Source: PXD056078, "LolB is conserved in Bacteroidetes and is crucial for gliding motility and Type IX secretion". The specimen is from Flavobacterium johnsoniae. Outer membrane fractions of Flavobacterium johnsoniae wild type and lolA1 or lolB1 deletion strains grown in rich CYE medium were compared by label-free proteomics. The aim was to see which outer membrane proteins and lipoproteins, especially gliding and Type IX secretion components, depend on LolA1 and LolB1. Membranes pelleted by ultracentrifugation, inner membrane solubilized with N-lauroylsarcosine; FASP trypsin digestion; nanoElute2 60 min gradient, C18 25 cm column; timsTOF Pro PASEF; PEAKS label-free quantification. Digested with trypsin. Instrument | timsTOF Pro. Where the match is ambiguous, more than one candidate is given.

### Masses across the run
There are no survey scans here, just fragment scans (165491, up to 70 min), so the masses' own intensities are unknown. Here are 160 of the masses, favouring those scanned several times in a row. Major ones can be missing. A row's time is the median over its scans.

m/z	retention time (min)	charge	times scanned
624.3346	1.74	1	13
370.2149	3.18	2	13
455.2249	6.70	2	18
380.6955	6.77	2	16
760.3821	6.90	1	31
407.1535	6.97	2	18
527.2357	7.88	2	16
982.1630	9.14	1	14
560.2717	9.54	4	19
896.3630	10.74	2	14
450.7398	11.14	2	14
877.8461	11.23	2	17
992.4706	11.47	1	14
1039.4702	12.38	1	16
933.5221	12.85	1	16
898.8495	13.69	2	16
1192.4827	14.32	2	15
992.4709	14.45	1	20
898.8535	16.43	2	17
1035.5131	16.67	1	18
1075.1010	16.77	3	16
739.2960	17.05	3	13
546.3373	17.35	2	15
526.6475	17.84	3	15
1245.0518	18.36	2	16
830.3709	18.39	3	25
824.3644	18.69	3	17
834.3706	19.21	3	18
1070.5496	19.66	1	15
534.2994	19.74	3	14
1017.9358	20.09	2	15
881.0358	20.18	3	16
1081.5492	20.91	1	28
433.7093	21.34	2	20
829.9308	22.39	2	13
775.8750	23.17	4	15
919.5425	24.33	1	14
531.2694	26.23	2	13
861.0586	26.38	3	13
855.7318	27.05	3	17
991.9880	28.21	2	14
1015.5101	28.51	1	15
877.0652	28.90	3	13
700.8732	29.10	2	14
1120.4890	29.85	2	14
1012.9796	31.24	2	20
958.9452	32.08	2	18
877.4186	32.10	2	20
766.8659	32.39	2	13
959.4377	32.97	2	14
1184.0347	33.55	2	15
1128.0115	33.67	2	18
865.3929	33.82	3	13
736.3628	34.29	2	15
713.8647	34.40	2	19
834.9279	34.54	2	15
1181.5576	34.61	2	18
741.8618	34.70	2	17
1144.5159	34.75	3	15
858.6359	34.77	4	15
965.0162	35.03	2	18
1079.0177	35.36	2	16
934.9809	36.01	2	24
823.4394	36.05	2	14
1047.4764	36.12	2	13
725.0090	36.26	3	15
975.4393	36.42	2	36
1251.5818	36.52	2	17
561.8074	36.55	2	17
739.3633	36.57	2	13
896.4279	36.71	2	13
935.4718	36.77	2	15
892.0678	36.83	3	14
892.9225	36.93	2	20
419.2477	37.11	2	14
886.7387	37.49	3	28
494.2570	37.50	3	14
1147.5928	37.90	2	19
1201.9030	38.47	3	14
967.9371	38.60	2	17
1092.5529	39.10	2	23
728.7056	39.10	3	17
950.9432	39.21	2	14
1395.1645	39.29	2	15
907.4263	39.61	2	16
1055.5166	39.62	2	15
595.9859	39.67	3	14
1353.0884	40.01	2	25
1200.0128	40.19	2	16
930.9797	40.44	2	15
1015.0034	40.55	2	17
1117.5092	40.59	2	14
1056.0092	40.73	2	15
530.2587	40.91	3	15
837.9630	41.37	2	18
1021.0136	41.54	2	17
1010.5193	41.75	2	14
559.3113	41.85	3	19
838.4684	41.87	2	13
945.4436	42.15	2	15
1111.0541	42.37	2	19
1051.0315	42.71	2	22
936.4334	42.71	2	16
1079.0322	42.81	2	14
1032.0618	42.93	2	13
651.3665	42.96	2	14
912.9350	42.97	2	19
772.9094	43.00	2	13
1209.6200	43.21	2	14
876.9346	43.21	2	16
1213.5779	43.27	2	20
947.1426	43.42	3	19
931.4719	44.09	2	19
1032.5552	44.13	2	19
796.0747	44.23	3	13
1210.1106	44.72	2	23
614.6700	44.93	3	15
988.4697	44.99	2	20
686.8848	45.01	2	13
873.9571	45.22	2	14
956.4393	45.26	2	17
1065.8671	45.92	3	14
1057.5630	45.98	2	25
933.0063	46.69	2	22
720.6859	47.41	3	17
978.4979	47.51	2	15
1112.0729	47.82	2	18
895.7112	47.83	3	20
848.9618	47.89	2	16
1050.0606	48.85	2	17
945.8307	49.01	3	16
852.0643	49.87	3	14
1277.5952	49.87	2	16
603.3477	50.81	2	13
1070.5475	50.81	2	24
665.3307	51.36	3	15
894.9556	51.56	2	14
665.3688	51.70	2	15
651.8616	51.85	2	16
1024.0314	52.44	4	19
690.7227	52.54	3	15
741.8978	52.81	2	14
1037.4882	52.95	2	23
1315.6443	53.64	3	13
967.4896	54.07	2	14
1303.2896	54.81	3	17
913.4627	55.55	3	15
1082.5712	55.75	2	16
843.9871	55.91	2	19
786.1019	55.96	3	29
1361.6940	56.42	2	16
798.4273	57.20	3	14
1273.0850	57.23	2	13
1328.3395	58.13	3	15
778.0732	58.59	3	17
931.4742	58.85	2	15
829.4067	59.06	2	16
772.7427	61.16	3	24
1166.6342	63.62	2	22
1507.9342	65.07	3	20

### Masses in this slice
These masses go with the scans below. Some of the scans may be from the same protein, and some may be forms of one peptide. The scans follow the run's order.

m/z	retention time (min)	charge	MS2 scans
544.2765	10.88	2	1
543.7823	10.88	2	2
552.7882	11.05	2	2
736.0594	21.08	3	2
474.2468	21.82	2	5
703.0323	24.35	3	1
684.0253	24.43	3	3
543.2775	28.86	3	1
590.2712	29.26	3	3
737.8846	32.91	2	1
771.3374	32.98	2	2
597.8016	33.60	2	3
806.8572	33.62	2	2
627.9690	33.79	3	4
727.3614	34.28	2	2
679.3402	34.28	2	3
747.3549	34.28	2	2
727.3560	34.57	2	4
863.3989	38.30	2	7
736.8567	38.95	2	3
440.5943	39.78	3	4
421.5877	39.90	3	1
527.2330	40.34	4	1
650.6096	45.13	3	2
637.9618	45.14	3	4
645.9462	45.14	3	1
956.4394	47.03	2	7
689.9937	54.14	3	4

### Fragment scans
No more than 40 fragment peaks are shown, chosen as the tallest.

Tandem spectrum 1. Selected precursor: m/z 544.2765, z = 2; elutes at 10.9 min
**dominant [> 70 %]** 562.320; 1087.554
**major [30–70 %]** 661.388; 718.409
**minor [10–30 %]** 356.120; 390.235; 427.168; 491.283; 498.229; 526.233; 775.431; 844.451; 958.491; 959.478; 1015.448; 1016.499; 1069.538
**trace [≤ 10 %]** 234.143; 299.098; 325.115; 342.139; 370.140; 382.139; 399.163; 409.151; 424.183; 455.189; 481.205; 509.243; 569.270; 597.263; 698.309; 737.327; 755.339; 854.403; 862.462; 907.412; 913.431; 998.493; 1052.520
Explained peaks: y2 234.143, y4 390.235, y5 491.283, y6 562.320, y7 661.388, y8 718.409, y9 775.431, y10 862.462, y11 959.478, y12 1016.499, b5 370.140, b8 597.263, b9 698.309, b10 755.339, b11 854.403, y10-H2O 844.451, y12-H2O 998.493, b6-H2O 409.151, b10-H2O 737.327, a5 342.139, a8 569.270, GN[-17.0265]SG internal 299.098
First choice: AGN[-17.0265]SGGVATGVSK
Posterior probability: 0.75
Not ruled out: something else (prob. 0.25)
From: RagB/SusD domain protein (Fjoh_4558, A5FB66), if the peptide is right

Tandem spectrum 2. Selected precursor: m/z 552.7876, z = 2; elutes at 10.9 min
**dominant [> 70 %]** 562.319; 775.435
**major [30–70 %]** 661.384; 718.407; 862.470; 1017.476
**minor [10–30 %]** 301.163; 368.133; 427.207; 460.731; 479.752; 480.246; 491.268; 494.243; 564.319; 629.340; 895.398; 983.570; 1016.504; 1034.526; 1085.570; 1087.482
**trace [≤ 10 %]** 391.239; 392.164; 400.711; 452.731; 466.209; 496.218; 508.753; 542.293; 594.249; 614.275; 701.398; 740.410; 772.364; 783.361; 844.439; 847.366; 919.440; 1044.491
Explained peaks: y6 562.319, y7 661.384, y8 718.407, y9 775.435, y10 862.470, b10 772.364, y10-H2O 844.439, y11-H2O 2+ 479.752, y11-NH3 2+ 480.246, y12-NH3 1016.504, y12-NH3 2+ 508.753
First choice: AGNSGGVATGVSK
Posterior probability: 0.99
From: RagB/SusD domain protein (Fjoh_4558, A5FB66)

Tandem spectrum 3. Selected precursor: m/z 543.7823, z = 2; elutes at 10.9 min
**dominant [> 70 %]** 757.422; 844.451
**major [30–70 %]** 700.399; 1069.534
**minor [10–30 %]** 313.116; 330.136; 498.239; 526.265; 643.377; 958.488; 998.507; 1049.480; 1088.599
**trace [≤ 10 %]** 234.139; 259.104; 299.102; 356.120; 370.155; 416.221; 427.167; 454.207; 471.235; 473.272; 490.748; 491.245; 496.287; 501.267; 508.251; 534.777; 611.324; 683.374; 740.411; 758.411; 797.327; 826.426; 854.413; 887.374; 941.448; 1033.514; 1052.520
Relative to scan 2, this peptide measures about 18.01 Da lighter. Shifted by that mass: that scan's y7 to 643.377, y8 to 700.399, y9 to 757.422, y10 to 844.451.
Explained peaks: y5 473.272, y7 643.377, y8 700.399, y9 757.422, y10 844.451, y11 958.488, y8-NH3 683.374, y11-NH3 2+ 471.235, b4-NH3 313.116, precursor-H2O 2+ 534.777, GNS internal 259.104
First choice: AGNSGGVAT[-18.0106]GVSK
Posterior probability: 0.60
Not ruled out: AGNSGGVATGVS[-18.0106]K (prob. 0.25); something else (prob. 0.15)
From: RagB/SusD domain protein (Fjoh_4558, A5FB66)

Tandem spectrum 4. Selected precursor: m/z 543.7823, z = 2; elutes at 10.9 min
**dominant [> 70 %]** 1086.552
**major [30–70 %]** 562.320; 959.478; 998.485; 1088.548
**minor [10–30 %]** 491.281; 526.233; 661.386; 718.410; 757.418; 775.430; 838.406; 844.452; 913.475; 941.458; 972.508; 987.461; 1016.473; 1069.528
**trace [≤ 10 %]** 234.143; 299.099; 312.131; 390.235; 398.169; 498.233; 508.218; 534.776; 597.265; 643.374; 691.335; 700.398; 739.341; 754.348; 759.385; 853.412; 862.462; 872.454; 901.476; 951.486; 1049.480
Compared with scan 2, the neutral mass is about 18.01 Da lighter. Recurring here: scan 2's y6, y7, y8 and y9. Shifted by that mass: that scan's b10 to 754.348, y10 to 844.452.
Explained peaks: y2 234.143, y4 390.235, y5 491.281, y6 562.320, y7 661.386, y8 718.410, y9 775.430, y10 844.452, b4 312.131, b10 754.348, b11 853.412, y7-H2O 643.374, y8-H2O 700.398, y9-H2O 757.418, y12-NH3 998.485, b7-NH3 508.218, precursor-H2O 2+ 534.776, precursor 1086.552
First choice: AGNS[-18.0106]GGVATGVSK
Posterior probability: 0.80
Not ruled out: something else (prob. 0.20)
From: RagB/SusD domain protein (Fjoh_4558, A5FB66), if the peptide is right

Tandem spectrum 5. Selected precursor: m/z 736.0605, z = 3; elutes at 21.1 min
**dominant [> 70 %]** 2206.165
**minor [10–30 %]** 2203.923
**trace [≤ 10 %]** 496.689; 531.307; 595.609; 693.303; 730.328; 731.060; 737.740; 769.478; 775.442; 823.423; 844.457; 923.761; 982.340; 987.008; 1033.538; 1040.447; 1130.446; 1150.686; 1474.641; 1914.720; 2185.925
Explained peaks: y9 775.442, y12 1033.538, b4 531.307, b20 2+ 987.008, y10-H2O 844.457, precursor 2206.165
First choice: RINFVQSEKAGNSGGVATGVSK
Posterior probability: 0.60
Not ruled out: something else (prob. 0.40)
From: RagB/SusD domain protein (Fjoh_4558, A5FB66), if the peptide is right

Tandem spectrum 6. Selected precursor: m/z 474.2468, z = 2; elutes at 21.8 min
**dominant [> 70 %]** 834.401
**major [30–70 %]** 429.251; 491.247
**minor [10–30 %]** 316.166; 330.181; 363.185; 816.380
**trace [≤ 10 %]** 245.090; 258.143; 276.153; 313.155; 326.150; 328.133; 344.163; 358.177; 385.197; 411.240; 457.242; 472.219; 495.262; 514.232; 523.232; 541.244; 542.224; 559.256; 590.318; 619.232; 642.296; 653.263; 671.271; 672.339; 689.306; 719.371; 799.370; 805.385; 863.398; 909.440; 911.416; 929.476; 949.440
Explained peaks: y2 276.153, y3 363.185, y4 491.247, y5 590.318, y7 834.401, b3 358.177, b4 457.242, b6 672.339, y2-H2O 258.143, y6-H2O 719.371, y7-H2O 816.380, a3 330.181, a4 429.251, N[-17.0265]FV internal 344.163, N[-17.0265]FVQ internal 472.219
First choice: IN[-17.0265]FVQSEK
Posterior probability: 0.75
Not ruled out: something else (prob. 0.25)
From: RagB/SusD domain protein (Fjoh_4558, A5FB66), if the peptide is right

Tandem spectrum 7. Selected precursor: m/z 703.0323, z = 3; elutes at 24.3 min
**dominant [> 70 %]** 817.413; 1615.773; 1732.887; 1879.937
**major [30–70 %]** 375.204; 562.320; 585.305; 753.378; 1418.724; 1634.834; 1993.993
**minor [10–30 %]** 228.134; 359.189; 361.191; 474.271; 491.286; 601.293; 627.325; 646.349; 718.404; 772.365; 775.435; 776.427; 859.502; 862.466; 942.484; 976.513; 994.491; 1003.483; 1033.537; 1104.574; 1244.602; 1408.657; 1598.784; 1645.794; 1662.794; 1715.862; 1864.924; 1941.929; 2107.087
Against scan 2, the neutral mass is about 1002.51 Da heavier. Shared peaks include scan 2's y6, y8, y9 and y10.
Explained peaks: y5 491.286, y6 562.320, y8 718.404, y9 775.435, y10 862.466, y11 976.513, y12 1033.537, y13 1104.574, y15 1418.724, y16 2+ 753.378, y17 2+ 817.413, y18 1732.887, y19 1879.937, y19 3+ 627.325, y20 1993.993, b2 228.134, b3 375.204, b4 474.271, y18-NH3 1715.862, b5-NH3 585.305, b16-H2O 1598.784, precursor 2107.087, NFV internal 361.191
First choice: INFVQSEK[+57.0215]AGNSGGVATGVSK
Posterior probability: 0.65
Not ruled out: INFVQSE[+57.0215]KAGNSGGVATGVSK (prob. 0.05); something else (prob. 0.30)
From: RagB/SusD domain protein (Fjoh_4558, A5FB66), if the peptide is right

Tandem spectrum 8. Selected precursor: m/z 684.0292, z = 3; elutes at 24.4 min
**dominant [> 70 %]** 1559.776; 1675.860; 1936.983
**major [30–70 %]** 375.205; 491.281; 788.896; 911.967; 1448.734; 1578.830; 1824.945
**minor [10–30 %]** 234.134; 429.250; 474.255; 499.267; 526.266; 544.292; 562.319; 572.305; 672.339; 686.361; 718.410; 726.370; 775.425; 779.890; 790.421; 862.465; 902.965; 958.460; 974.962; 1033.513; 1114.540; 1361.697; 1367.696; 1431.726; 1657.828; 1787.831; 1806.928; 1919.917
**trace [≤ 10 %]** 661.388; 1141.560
Against scan 2, this peptide measures about 945.51 Da heavier. Shared peaks include scan 2's y6, y7, y8, y9 and y10.
Explained peaks: y5 491.281, y6 562.319, y7 661.388, y8 718.410, y9 775.425, y10 862.465, y12 1033.513, y15 1361.697, y16 1448.734, y17 2+ 788.896, y18 1675.860, y19 2+ 911.967, y20 1936.983, b3 375.205, b16 1559.776, y5-NH3 474.255, y16-NH3 1431.726, y17-H2O 2+ 779.890, y18-H2O 1657.828, y19-H2O 2+ 902.965, y20-NH3 1919.917, b6-NH3 672.339
First choice: INFVQSEKAGNSGGVATGVSK
Posterior probability: 0.99
From: RagB/SusD domain protein (Fjoh_4558, A5FB66)

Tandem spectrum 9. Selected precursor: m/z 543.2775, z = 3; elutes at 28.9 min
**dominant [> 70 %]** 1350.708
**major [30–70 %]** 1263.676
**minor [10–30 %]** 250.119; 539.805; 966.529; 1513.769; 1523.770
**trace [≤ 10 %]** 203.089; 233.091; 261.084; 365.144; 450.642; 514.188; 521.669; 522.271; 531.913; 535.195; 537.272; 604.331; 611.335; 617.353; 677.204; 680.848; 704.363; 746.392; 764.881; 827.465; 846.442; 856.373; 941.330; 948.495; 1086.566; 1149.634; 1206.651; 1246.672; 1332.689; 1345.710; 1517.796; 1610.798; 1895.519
Explained peaks: y9 2+ 539.805, y10 1149.634, y11 1206.651, y12 1263.676, y13 1350.708, y14 1513.769, b3 365.144, y5-NH3 617.353, y6-NH3 746.392, y8-NH3 948.495, y13-H2O 1332.689, b2-NH3 261.084, a2 250.119, precursor-H2O 3+ 537.272
First choice: NYSGGAITTEFGVRR
Posterior probability: 0.90
From: RagB/SusD domain protein (Fjoh_4558, A5FB66)

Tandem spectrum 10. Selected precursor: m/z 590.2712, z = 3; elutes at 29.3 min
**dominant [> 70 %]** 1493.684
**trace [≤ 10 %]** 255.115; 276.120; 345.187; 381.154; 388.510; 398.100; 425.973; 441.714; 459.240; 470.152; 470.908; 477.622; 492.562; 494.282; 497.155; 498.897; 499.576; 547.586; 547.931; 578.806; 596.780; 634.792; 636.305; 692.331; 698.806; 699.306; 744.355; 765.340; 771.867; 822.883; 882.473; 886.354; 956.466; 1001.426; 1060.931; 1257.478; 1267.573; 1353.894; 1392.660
Explained peaks: y3 494.282, y6 2+ 441.714, y10 1267.573, y11 2+ 698.806, y12 1493.684, y13 3+ 547.586, y9-H2O 2+ 596.780
First choice: AGFPEGQEAWSDYRR
Posterior probability: 0.50
Not ruled out: something else (prob. 0.50)
From: RagB/SusD domain protein (Fjoh_4558, A5FB66), if the peptide is right

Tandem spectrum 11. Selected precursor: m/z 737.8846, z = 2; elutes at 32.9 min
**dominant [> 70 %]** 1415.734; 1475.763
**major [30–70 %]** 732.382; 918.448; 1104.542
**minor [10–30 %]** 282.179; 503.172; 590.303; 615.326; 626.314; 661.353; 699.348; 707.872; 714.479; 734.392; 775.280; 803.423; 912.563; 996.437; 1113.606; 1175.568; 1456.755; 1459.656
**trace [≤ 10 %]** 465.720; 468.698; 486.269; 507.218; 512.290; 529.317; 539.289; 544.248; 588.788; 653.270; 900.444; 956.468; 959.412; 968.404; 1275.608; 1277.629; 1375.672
Explained peaks: y5 590.303, y6 661.353, y7 732.382, y8 803.423, y9 918.448, y10 1104.542, y11 1175.568, y13 1375.672, y9-H2O 900.444, y10-NH3 2+ 544.248, b3-H2O 282.179, b5-H2O 539.289
First choice: VTVAWDAAATNEVK
Posterior probability: 0.99
From: RagB/SusD domain protein (Fjoh_4558, A5FB66)

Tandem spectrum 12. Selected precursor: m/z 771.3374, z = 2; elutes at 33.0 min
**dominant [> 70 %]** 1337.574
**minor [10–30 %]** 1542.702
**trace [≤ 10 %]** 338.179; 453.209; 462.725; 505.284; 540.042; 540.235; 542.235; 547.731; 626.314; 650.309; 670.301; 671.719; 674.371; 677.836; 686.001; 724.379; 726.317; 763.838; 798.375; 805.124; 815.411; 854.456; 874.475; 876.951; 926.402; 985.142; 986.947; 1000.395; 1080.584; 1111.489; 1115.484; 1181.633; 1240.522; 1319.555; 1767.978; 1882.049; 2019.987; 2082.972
Explained peaks: y2 338.179, y3 453.209, y4 540.235, y5 726.317, y7 926.402, y9 1111.489, y10 1240.522, y11 1337.574, y9-NH3 2+ 547.731, y11-H2O 1319.555
First choice: GFPEGQEAWSDYR
Posterior probability: 0.99
From: RagB/SusD domain protein (Fjoh_4558, A5FB66)

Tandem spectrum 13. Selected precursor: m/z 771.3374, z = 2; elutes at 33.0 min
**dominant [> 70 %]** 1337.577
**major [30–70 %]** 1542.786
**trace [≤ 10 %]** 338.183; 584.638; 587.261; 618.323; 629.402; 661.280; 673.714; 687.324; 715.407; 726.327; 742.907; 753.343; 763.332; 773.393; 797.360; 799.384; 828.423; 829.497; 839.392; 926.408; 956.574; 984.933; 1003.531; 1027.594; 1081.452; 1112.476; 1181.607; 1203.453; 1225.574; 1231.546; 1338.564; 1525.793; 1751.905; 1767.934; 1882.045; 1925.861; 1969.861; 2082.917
Same precursor as scan 12 and at about the same time. The peaks in common include that scan's y2, y5, y7 and y11.
Explained peaks: y2 338.183, y5 726.327, y6 797.360, y7 926.408, y11 1337.577
First choice: GFPEGQEAWSDYR
Posterior probability: 0.75
Not ruled out: something else (prob. 0.25)
From: RagB/SusD domain protein (Fjoh_4558, A5FB66), if the peptide is right

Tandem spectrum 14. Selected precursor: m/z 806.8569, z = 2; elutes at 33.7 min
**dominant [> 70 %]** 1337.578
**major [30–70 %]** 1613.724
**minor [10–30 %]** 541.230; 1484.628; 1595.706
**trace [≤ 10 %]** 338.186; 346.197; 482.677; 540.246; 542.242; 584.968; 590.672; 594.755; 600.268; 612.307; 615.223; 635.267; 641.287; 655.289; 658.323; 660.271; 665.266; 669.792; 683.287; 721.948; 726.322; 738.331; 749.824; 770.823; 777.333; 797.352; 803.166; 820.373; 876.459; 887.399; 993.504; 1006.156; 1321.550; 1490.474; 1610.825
Relative to scan 12, this peptide measures about 71.04 Da heavier. Recurring here: that scan's y2, y4, y5 and y11.
Explained peaks: y2 338.186, y4 540.246, y5 726.322, y6 797.352, y11 1337.578, y12 1484.628, b9 887.399, b6-H2O 541.230
First choice: AGFPEGQEAWSDYR
Posterior probability: 0.80
Not ruled out: something else (prob. 0.20)
From: RagB/SusD domain protein (Fjoh_4558, A5FB66), if the peptide is right

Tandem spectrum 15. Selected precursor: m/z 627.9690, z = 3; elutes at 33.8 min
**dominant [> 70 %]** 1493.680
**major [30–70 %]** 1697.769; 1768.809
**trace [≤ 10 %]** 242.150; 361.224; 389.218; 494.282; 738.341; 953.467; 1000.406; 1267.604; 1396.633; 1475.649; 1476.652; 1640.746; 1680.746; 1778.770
Explained peaks: y3 494.282, y7 953.467, y11 1396.633, y12 1493.680, y13 1640.746, y14 1697.769, y15 1768.809, b3 242.150, b4 389.218, y12-H2O 1475.649, y12-NH3 1476.652, y12-H2O 2+ 738.341, y14-NH3 1680.746, a4 361.224
First choice: IAGFPEGQEAWSDYRR
Posterior probability: 0.99
From: RagB/SusD domain protein (Fjoh_4558, A5FB66)

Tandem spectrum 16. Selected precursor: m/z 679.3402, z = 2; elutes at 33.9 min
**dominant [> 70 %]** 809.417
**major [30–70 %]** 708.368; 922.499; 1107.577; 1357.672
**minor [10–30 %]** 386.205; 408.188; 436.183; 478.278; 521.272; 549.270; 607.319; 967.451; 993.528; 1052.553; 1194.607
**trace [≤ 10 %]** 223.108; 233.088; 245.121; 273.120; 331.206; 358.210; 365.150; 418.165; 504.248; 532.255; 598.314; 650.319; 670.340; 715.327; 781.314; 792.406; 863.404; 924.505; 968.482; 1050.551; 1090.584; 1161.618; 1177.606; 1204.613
Explained peaks: y3 331.206, y4 478.278, y5 607.319, y6 708.368, y7 809.417, y8 922.499, y9 993.528, y10 1050.551, y11 1107.577, y12 1194.607, b4 365.150, b5 436.183, b6 549.270, b7 650.319, y12-NH3 1177.606, b2-H2O 233.088, b5-H2O 418.165, a2 223.108, a5 408.188, a6 521.272, precursor-H2O 2+ 670.340, precursor 1357.672, SGGA internal 273.120
First choice: YSGGAITTEFGVR
Posterior probability: 0.99
From: RagB/SusD domain protein (Fjoh_4558, A5FB66)

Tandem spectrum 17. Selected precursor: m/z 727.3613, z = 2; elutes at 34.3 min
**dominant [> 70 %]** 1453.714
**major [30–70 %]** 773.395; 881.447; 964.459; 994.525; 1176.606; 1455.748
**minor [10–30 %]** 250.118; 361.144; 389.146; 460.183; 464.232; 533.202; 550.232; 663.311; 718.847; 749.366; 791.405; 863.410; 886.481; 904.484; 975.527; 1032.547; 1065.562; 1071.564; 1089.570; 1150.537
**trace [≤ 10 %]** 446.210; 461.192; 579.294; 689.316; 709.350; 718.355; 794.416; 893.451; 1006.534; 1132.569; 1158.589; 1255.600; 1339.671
Explained peaks: y7 791.405, y8 904.484, y9 975.527, y10 1032.547, y11 1089.570, y12 1176.606, y13 1339.671, b6 550.232, b7 663.311, y7-H2O 773.395, y8-H2O 886.481, y11-H2O 1071.564, y12-H2O 1158.589, b6-NH3 533.202, a2 250.118, precursor-H2O 2+ 718.355, precursor-NH3 2+ 718.847, precursor 1453.714
First choice: NYSGGAITT[-18.0106]EFGVR
Posterior probability: 0.35
Not ruled out: NYSGGAIT[-18.0106]TEFGVR (prob. 0.30); NYSGGAITTE[-18.0106]FGVR (prob. 0.20); something else (prob. 0.15)
From: RagB/SusD domain protein (Fjoh_4558, A5FB66)

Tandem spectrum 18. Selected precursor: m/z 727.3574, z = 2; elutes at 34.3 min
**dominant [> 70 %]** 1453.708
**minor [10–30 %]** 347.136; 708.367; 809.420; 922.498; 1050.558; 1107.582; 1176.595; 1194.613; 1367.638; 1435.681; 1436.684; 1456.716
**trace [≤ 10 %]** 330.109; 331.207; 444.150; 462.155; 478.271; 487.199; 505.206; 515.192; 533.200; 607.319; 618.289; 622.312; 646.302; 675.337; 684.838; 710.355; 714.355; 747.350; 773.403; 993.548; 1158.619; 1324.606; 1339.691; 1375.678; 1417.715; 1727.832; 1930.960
Relative to scan 16, the neutral mass is about 96.03 Da heavier. Shared peaks include that scan's y4, y5, y6, y7, y8, y9, y10 and y11.
Explained peaks: y3 331.207, y4 478.271, y5 607.319, y6 708.367, y7 809.420, y8 922.498, y9 993.548, y10 1050.558, y11 1107.582, y12 1176.595, b3 347.136, b3-NH3 330.109, b5-NH3 444.150, b6-NH3 515.192, precursor 1453.708
First choice: NYS[-18.0106]GGAITTEFGVR
Posterior probability: 0.80
Not ruled out: something else (prob. 0.20)
From: RagB/SusD domain protein (Fjoh_4558, A5FB66), if the peptide is right

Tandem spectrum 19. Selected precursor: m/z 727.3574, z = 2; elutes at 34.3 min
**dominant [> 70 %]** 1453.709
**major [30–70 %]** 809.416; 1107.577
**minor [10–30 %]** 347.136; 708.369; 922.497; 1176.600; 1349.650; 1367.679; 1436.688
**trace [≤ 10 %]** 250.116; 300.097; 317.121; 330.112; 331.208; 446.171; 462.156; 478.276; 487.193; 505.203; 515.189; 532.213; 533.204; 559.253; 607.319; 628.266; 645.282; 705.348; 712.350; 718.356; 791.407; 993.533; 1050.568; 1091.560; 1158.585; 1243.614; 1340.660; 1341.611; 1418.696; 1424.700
Against scan 16, the neutral mass is about 96.03 Da heavier. Shared peaks include scan 16's y3, y4, y5, y6, y7, y8, y9 and y11. Moved by the same mass: scan 16's b5 to 532.213 (b6 here).
Explained peaks: y3 331.208, y4 478.276, y5 607.319, y6 708.369, y7 809.416, y8 922.497, y9 993.533, y11 1107.577, y12 1176.600, b3 347.136, b6 532.213, y7-H2O 791.407, y12-H2O 1158.585, b3-NH3 330.112, b6-NH3 515.189, b7-NH3 628.266, a2 250.116, precursor-H2O 2+ 718.356, precursor 1453.709
First choice: NYS[-18.0106]GGAITTEFGVR
Posterior probability: 0.90
From: RagB/SusD domain protein (Fjoh_4558, A5FB66)

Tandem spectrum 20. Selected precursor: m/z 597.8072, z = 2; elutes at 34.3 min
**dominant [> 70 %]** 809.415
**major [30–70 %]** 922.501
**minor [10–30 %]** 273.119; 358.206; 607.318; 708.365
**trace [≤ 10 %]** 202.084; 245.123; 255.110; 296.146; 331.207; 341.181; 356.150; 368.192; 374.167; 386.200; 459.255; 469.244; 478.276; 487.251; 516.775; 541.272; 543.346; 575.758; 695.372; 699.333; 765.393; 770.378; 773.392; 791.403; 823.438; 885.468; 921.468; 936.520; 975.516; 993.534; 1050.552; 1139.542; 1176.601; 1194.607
Compared with scan 16, this peptide measures about 163.07 Da lighter. Shared peaks include scan 16's y3, y4, y5, y6, y7, y8, y9 and y10. Moved by the same mass: scan 16's b4 to 202.084 (b3 here), b5 to 273.119 (b4 here), b6 to 386.200 (b5 here), b7 to 487.251 (b6 here).
Explained peaks: y3 331.207, y4 478.276, y5 607.318, y6 708.365, y7 809.415, y8 922.501, y9 993.534, y10 1050.552, b3 202.084, b4 273.119, b5 386.200, b6 487.251, y7-H2O 791.403, y9-H2O 975.516, y10-H2O 2+ 516.775, b4-H2O 255.110, b5-H2O 368.192, b6-H2O 469.244, b8-H2O 699.333, a4 245.123, a5 358.206, a6 459.255, precursor 1194.607
First choice: SGGAITTEFGVR
Posterior probability: 0.99
From: RagB/SusD domain protein (Fjoh_4558, A5FB66)

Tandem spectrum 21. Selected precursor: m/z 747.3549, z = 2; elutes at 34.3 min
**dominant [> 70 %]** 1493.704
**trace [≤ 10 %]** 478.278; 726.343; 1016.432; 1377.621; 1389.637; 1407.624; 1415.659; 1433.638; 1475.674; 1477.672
Explained peaks: y4 478.278, b10 1016.432, precursor 1493.704
First choice: NYSGGAITTEFGVR plus a sodium ion in place of a proton (+21.982 Da), site not determined
Posterior probability: 0.40
Not ruled out: something else (prob. 0.60)
From: RagB/SusD domain protein (Fjoh_4558, A5FB66), if the peptide is right

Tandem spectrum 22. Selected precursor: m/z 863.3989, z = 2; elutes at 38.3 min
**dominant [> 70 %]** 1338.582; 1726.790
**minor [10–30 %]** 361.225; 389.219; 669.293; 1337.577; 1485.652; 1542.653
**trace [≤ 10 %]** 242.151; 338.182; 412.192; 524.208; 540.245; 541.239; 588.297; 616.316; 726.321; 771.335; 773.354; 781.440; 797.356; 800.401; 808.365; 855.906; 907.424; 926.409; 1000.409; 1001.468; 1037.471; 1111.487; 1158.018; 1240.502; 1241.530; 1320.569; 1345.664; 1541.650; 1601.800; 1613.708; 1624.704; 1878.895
Compared with scan 15, the neutral mass is about 156.10 Da lighter. Shared peaks include that scan's b3 and b4. Moved by the same mass: that scan's y3 to 338.182 (y2 here), y7 to 797.356 (y6 here), y12 to 1337.577 (y11 here), y14 to 1541.650 (y13 here).
Explained peaks: y2 338.182, y4 540.245, y5 726.321, y6 797.356, y7 926.409, y9 1111.487, y10 1240.502, y11 1337.577, y11 2+ 669.293, y13 1541.650, y13 2+ 771.335, b3 242.151, b4 389.219, b8 800.401, y11-NH3 1320.569, a4 361.225
First choice: IAGFPEGQEAWSDYR
Posterior probability: 0.99
From: RagB/SusD domain protein (Fjoh_4558, A5FB66)

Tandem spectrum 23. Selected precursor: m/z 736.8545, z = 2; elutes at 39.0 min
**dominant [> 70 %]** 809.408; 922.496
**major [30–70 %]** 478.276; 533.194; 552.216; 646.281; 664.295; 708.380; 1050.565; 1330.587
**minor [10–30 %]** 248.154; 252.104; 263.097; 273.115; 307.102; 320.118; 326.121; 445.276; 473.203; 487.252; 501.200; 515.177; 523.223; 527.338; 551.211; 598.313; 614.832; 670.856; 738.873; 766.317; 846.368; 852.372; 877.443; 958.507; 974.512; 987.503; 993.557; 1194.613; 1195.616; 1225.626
Relative to scan 19, this peptide measures about 18.99 Da heavier. Shared peaks include that scan's y4, y6, y7 and y8. Shifted by that mass: scan 19's b6 to 551.211.
Explained peaks: y4 478.276, y6 708.380, y7 809.408, y8 922.496, y10 1050.565, y12 1194.613, b6 551.211, b7 664.295, b6-H2O 533.194, b7-H2O 646.281, y12 M+1 1195.616
First choice: N[+0.9840]YSGGAITTEFGVR
Posterior probability: 0.90
From: RagB/SusD domain protein (Fjoh_4558, A5FB66)

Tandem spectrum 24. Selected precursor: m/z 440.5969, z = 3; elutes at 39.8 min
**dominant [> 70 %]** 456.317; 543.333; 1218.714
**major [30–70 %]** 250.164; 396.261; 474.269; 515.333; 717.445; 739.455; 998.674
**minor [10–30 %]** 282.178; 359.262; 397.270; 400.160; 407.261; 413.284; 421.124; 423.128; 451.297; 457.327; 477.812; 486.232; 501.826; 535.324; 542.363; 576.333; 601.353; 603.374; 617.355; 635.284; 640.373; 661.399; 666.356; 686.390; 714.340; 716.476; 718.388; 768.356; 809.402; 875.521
Explained peaks: y3 359.262, y4 456.317, y6 716.476, y7 2+ 451.297, y10 1218.714, y10-NH3 2+ 601.353, PK[+57.0215]L internal 396.261
First choice: TGYPK[+57.0215]LFPVLK
Posterior probability: 0.85
Not ruled out: something else (prob. 0.15)
From: RagB/SusD domain protein (Fjoh_4558, A5FB66)

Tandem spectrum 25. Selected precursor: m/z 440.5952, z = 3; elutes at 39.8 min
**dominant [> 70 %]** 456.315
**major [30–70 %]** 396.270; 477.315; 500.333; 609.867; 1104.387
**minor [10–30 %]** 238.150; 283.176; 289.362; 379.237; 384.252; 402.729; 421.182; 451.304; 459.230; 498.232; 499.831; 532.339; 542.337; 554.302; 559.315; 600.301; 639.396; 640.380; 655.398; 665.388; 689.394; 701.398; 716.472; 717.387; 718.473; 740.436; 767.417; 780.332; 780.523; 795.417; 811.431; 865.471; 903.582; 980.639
Same precursor as scan 24 and at about the same time. Recurring here: that scan's y4, y6 and y7 2+.
Explained peaks: y4 456.315, y6 716.472, y7 2+ 451.304, y8 2+ 499.831, y10 2+ 609.867, b6 717.387, PK[+57.0215]LFP internal 640.380
First choice: TGYPK[+57.0215]LFPVLK
Posterior probability: 0.90
From: RagB/SusD domain protein (Fjoh_4558, A5FB66)

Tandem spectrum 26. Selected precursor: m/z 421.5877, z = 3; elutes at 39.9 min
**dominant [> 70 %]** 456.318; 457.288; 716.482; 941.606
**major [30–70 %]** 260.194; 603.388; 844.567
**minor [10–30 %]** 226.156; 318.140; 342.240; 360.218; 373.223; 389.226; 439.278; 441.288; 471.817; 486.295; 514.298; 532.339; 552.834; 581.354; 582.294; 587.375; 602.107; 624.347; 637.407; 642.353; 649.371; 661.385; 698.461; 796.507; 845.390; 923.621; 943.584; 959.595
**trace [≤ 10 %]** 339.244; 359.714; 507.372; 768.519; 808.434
Relative to scan 25, this peptide measures about 57.02 Da lighter. The peaks in common include that scan's y4 and y6. Shifted by that mass, divided by the ion's charge: that scan's y10 2+ to 581.354.
Explained peaks: y2 260.194, y4 456.318, y5 603.388, y6 716.482, y7 844.567, y8 941.606, y9 2+ 552.834, y10 2+ 581.354, y3-NH3 342.240, b6-H2O 642.353, PK internal 226.156
First choice: TGYPKLFPVLK
Posterior probability: 0.99
From: RagB/SusD domain protein (Fjoh_4558, A5FB66)

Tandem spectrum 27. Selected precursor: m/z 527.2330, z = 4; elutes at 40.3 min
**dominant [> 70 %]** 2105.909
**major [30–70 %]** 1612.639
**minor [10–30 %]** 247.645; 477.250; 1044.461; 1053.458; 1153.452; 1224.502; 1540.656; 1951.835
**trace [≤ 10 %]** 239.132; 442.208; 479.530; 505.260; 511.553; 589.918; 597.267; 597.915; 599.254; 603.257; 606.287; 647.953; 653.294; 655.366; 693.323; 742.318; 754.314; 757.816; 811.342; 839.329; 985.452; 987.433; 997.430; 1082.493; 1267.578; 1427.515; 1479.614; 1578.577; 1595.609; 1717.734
Explained peaks: no ion series assigned
First choice: none found

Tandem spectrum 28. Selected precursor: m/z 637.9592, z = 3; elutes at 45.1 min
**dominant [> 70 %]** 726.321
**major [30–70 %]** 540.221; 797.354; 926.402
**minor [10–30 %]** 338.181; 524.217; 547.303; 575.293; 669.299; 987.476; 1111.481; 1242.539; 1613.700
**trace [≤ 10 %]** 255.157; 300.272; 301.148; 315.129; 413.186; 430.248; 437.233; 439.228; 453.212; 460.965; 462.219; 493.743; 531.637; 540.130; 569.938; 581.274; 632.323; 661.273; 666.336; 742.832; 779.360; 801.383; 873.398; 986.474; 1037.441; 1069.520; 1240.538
Against scan 22, this peptide measures about 186.07 Da heavier. Shared peaks include scan 22's y2, y5, y6, y7, y9 and y11 2+. Shifted by that mass: that scan's b4 to 575.293 (b5 here), b8 to 986.474 (b9 here).
Explained peaks: y2 338.181, y3 453.212, y5 726.321, y6 797.354, y7 926.402, y9 1111.481, y10 1240.538, y11 2+ 669.299, y12 2+ 742.832, b5 575.293, b7 801.383, b9 986.474, y6-H2O 779.360, y8-NH3 1037.441, a5 547.303, EGQ internal 315.129
First choice: WIAGFPEGQEAWSDYR
Posterior probability: 0.99
From: RagB/SusD domain protein (Fjoh_4558, A5FB66)

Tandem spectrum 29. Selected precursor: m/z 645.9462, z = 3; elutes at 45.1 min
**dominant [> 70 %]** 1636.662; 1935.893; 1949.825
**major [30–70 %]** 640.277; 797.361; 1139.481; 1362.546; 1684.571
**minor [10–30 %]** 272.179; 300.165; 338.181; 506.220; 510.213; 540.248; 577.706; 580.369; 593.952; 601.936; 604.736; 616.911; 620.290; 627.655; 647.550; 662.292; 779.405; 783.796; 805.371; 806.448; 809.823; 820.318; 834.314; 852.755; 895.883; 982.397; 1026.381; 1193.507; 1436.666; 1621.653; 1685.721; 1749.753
Explained peaks: y2 338.181, y4 540.248, y6 797.361, y14 1636.662, y15 1749.753, b2 300.165, b10 1139.481, y14-H2O 2+ 809.823, b11-NH3 1193.507, a2 272.179, precursor-NH3 3+ 640.277
First choice: WIAGFPEGQEAWSDYR with an aluminium ion in place of three protons (+23.958 Da); the site is not settled
Posterior probability: 0.25
Not ruled out: something else (prob. 0.75)
From: RagB/SusD domain protein (Fjoh_4558, A5FB66), if the peptide is right

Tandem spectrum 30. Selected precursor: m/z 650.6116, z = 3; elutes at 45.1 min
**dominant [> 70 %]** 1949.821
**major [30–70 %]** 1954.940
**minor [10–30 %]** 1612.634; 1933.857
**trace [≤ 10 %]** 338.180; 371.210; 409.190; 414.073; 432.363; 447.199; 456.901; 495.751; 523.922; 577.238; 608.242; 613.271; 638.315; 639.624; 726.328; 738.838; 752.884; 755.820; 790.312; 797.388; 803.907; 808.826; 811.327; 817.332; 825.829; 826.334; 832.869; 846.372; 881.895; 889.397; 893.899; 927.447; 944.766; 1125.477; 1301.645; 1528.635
Explained peaks: y2 338.180, y5 726.328, y13 2+ 790.312, y14 2+ 825.829, b3 371.210, b14 1612.634, y14-NH3 2+ 817.332, precursor 1949.821
First choice: WIAGFPEGQEAWSDYR with a potassium ion in place of a proton (+37.956 Da) (unlocalised)
Posterior probability: 0.30
Not ruled out: something else (prob. 0.70)
From: RagB/SusD domain protein (Fjoh_4558, A5FB66), if the peptide is right

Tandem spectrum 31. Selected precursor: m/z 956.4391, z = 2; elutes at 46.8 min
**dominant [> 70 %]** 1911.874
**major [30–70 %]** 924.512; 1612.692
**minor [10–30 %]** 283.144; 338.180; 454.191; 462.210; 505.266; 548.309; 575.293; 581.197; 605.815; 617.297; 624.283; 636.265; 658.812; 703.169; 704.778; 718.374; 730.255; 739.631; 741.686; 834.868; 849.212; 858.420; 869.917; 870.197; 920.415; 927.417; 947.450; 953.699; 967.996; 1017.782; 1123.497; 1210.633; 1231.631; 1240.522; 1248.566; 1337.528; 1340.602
The same neutral mass as scan 28, in a different charge state, but 2 min later. Shared peaks include scan 28's b5, y2 and y10.
Explained peaks: y2 338.180, y10 1240.522, y14 1612.692, b5 575.293
First choice: WIAGFPEGQEAWSDYR
Posterior probability: 0.90
From: RagB/SusD domain protein (Fjoh_4558, A5FB66)

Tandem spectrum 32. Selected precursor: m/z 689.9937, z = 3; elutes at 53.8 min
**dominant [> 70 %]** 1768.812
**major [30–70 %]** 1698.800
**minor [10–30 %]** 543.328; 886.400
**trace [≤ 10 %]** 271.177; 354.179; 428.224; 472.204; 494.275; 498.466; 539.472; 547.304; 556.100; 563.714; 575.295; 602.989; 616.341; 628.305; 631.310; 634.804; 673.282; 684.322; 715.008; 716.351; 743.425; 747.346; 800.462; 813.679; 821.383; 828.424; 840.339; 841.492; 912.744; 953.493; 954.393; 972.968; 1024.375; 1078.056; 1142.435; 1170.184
Compared with scan 31, the neutral mass is about 156.10 Da heavier. Recurring here: scan 31's b5. Shifted by that mass: scan 31's y2 to 494.275 (y3 here), y14 to 1768.812 (y15 here).
Explained peaks: y3 494.275, y12 2+ 747.346, y15 1768.812, b4 428.224, b5 575.295, a5 547.304, precursor-NH3 3+ 684.322
First choice: WIAGFPEGQEAWSDYRR
Posterior probability: 0.90
From: RagB/SusD domain protein (Fjoh_4558, A5FB66)

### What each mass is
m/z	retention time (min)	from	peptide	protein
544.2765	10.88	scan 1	AGN[-17.0265]SGGVATGVSK (uncertain)	RagB/SusD domain protein (A5FB66), if the peptide is right
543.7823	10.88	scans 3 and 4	AGNS[-18.0106]GGVATGVSK (uncertain)	RagB/SusD domain protein (A5FB66), if the peptide is right
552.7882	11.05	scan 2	AGNSGGVATGVSK	RagB/SusD domain protein (A5FB66)
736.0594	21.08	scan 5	RINFVQSEKAGNSGGVATGVSK (uncertain)	RagB/SusD domain protein (A5FB66), if the peptide is right
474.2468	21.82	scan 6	IN[-17.0265]FVQSEK (uncertain)	RagB/SusD domain protein (A5FB66), if the peptide is right
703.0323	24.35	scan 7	INFVQSEK[+57.0215]AGNSGGVATGVSK (uncertain)	RagB/SusD domain protein (A5FB66), if the peptide is right
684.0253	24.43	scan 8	INFVQSEKAGNSGGVATGVSK	RagB/SusD domain protein (A5FB66)
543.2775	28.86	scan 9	NYSGGAITTEFGVRR	RagB/SusD domain protein (A5FB66)
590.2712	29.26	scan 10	AGFPEGQEAWSDYRR (uncertain)	RagB/SusD domain protein (A5FB66), if the peptide is right
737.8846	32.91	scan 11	VTVAWDAAATNEVK	RagB/SusD domain protein (A5FB66)
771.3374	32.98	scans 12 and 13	GFPEGQEAWSDYR	RagB/SusD domain protein (A5FB66)
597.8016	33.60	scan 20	SGGAITTEFGVR	RagB/SusD domain protein (A5FB66)
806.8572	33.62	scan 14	AGFPEGQEAWSDYR (uncertain)	RagB/SusD domain protein (A5FB66), if the peptide is right
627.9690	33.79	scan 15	IAGFPEGQEAWSDYRR	RagB/SusD domain protein (A5FB66)
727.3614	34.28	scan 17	NYSGGAITT[-18.0106]EFGVR (site uncertain)	RagB/SusD domain protein (A5FB66)
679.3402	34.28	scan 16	YSGGAITTEFGVR	RagB/SusD domain protein (A5FB66)
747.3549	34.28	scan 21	NYSGGAITTEFGVR with a sodium ion in place of a proton (+21.982 Da); the site is not settled (only a guess)	RagB/SusD domain protein (A5FB66), if the peptide is right
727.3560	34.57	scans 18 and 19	NYS[-18.0106]GGAITTEFGVR	RagB/SusD domain protein (A5FB66)
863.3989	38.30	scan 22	IAGFPEGQEAWSDYR	RagB/SusD domain protein (A5FB66)
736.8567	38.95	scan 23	N[+0.9840]YSGGAITTEFGVR	RagB/SusD domain protein (A5FB66)
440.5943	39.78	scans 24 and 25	TGYPK[+57.0215]LFPVLK	RagB/SusD domain protein (A5FB66)
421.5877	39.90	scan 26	TGYPKLFPVLK	RagB/SusD domain protein (A5FB66)
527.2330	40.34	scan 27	not assigned	-
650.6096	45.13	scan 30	WIAGFPEGQEAWSDYR with a potassium ion in place of a proton (+37.956 Da); the site is not settled (only a guess)	RagB/SusD domain protein (A5FB66), if the peptide is right
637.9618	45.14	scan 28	WIAGFPEGQEAWSDYR	RagB/SusD domain protein (A5FB66)
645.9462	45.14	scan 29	WIAGFPEGQEAWSDYR with an aluminium ion in place of three protons (+23.958 Da) (unlocalised) (only a guess)	RagB/SusD domain protein (A5FB66), if the peptide is right
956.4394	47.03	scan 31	WIAGFPEGQEAWSDYR	RagB/SusD domain protein (A5FB66)
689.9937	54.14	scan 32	WIAGFPEGQEAWSDYRR	RagB/SusD domain protein (A5FB66)

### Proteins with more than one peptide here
- Scans 2, 3, 8, 9, 11, 12, 15, 16, 17, 19, 20, 22, 23, 24, 25, 26, 28, 31 and 32: 13 peptides of RagB/SusD domain protein (Fjoh_4558, A5FB66). These scans cover residues 421-434 and 443-506 of its 526 residues. Scans 1, 4, 5, 6, 7, 10, 13, 14, 18, 21, 29 and 30 may belong here too.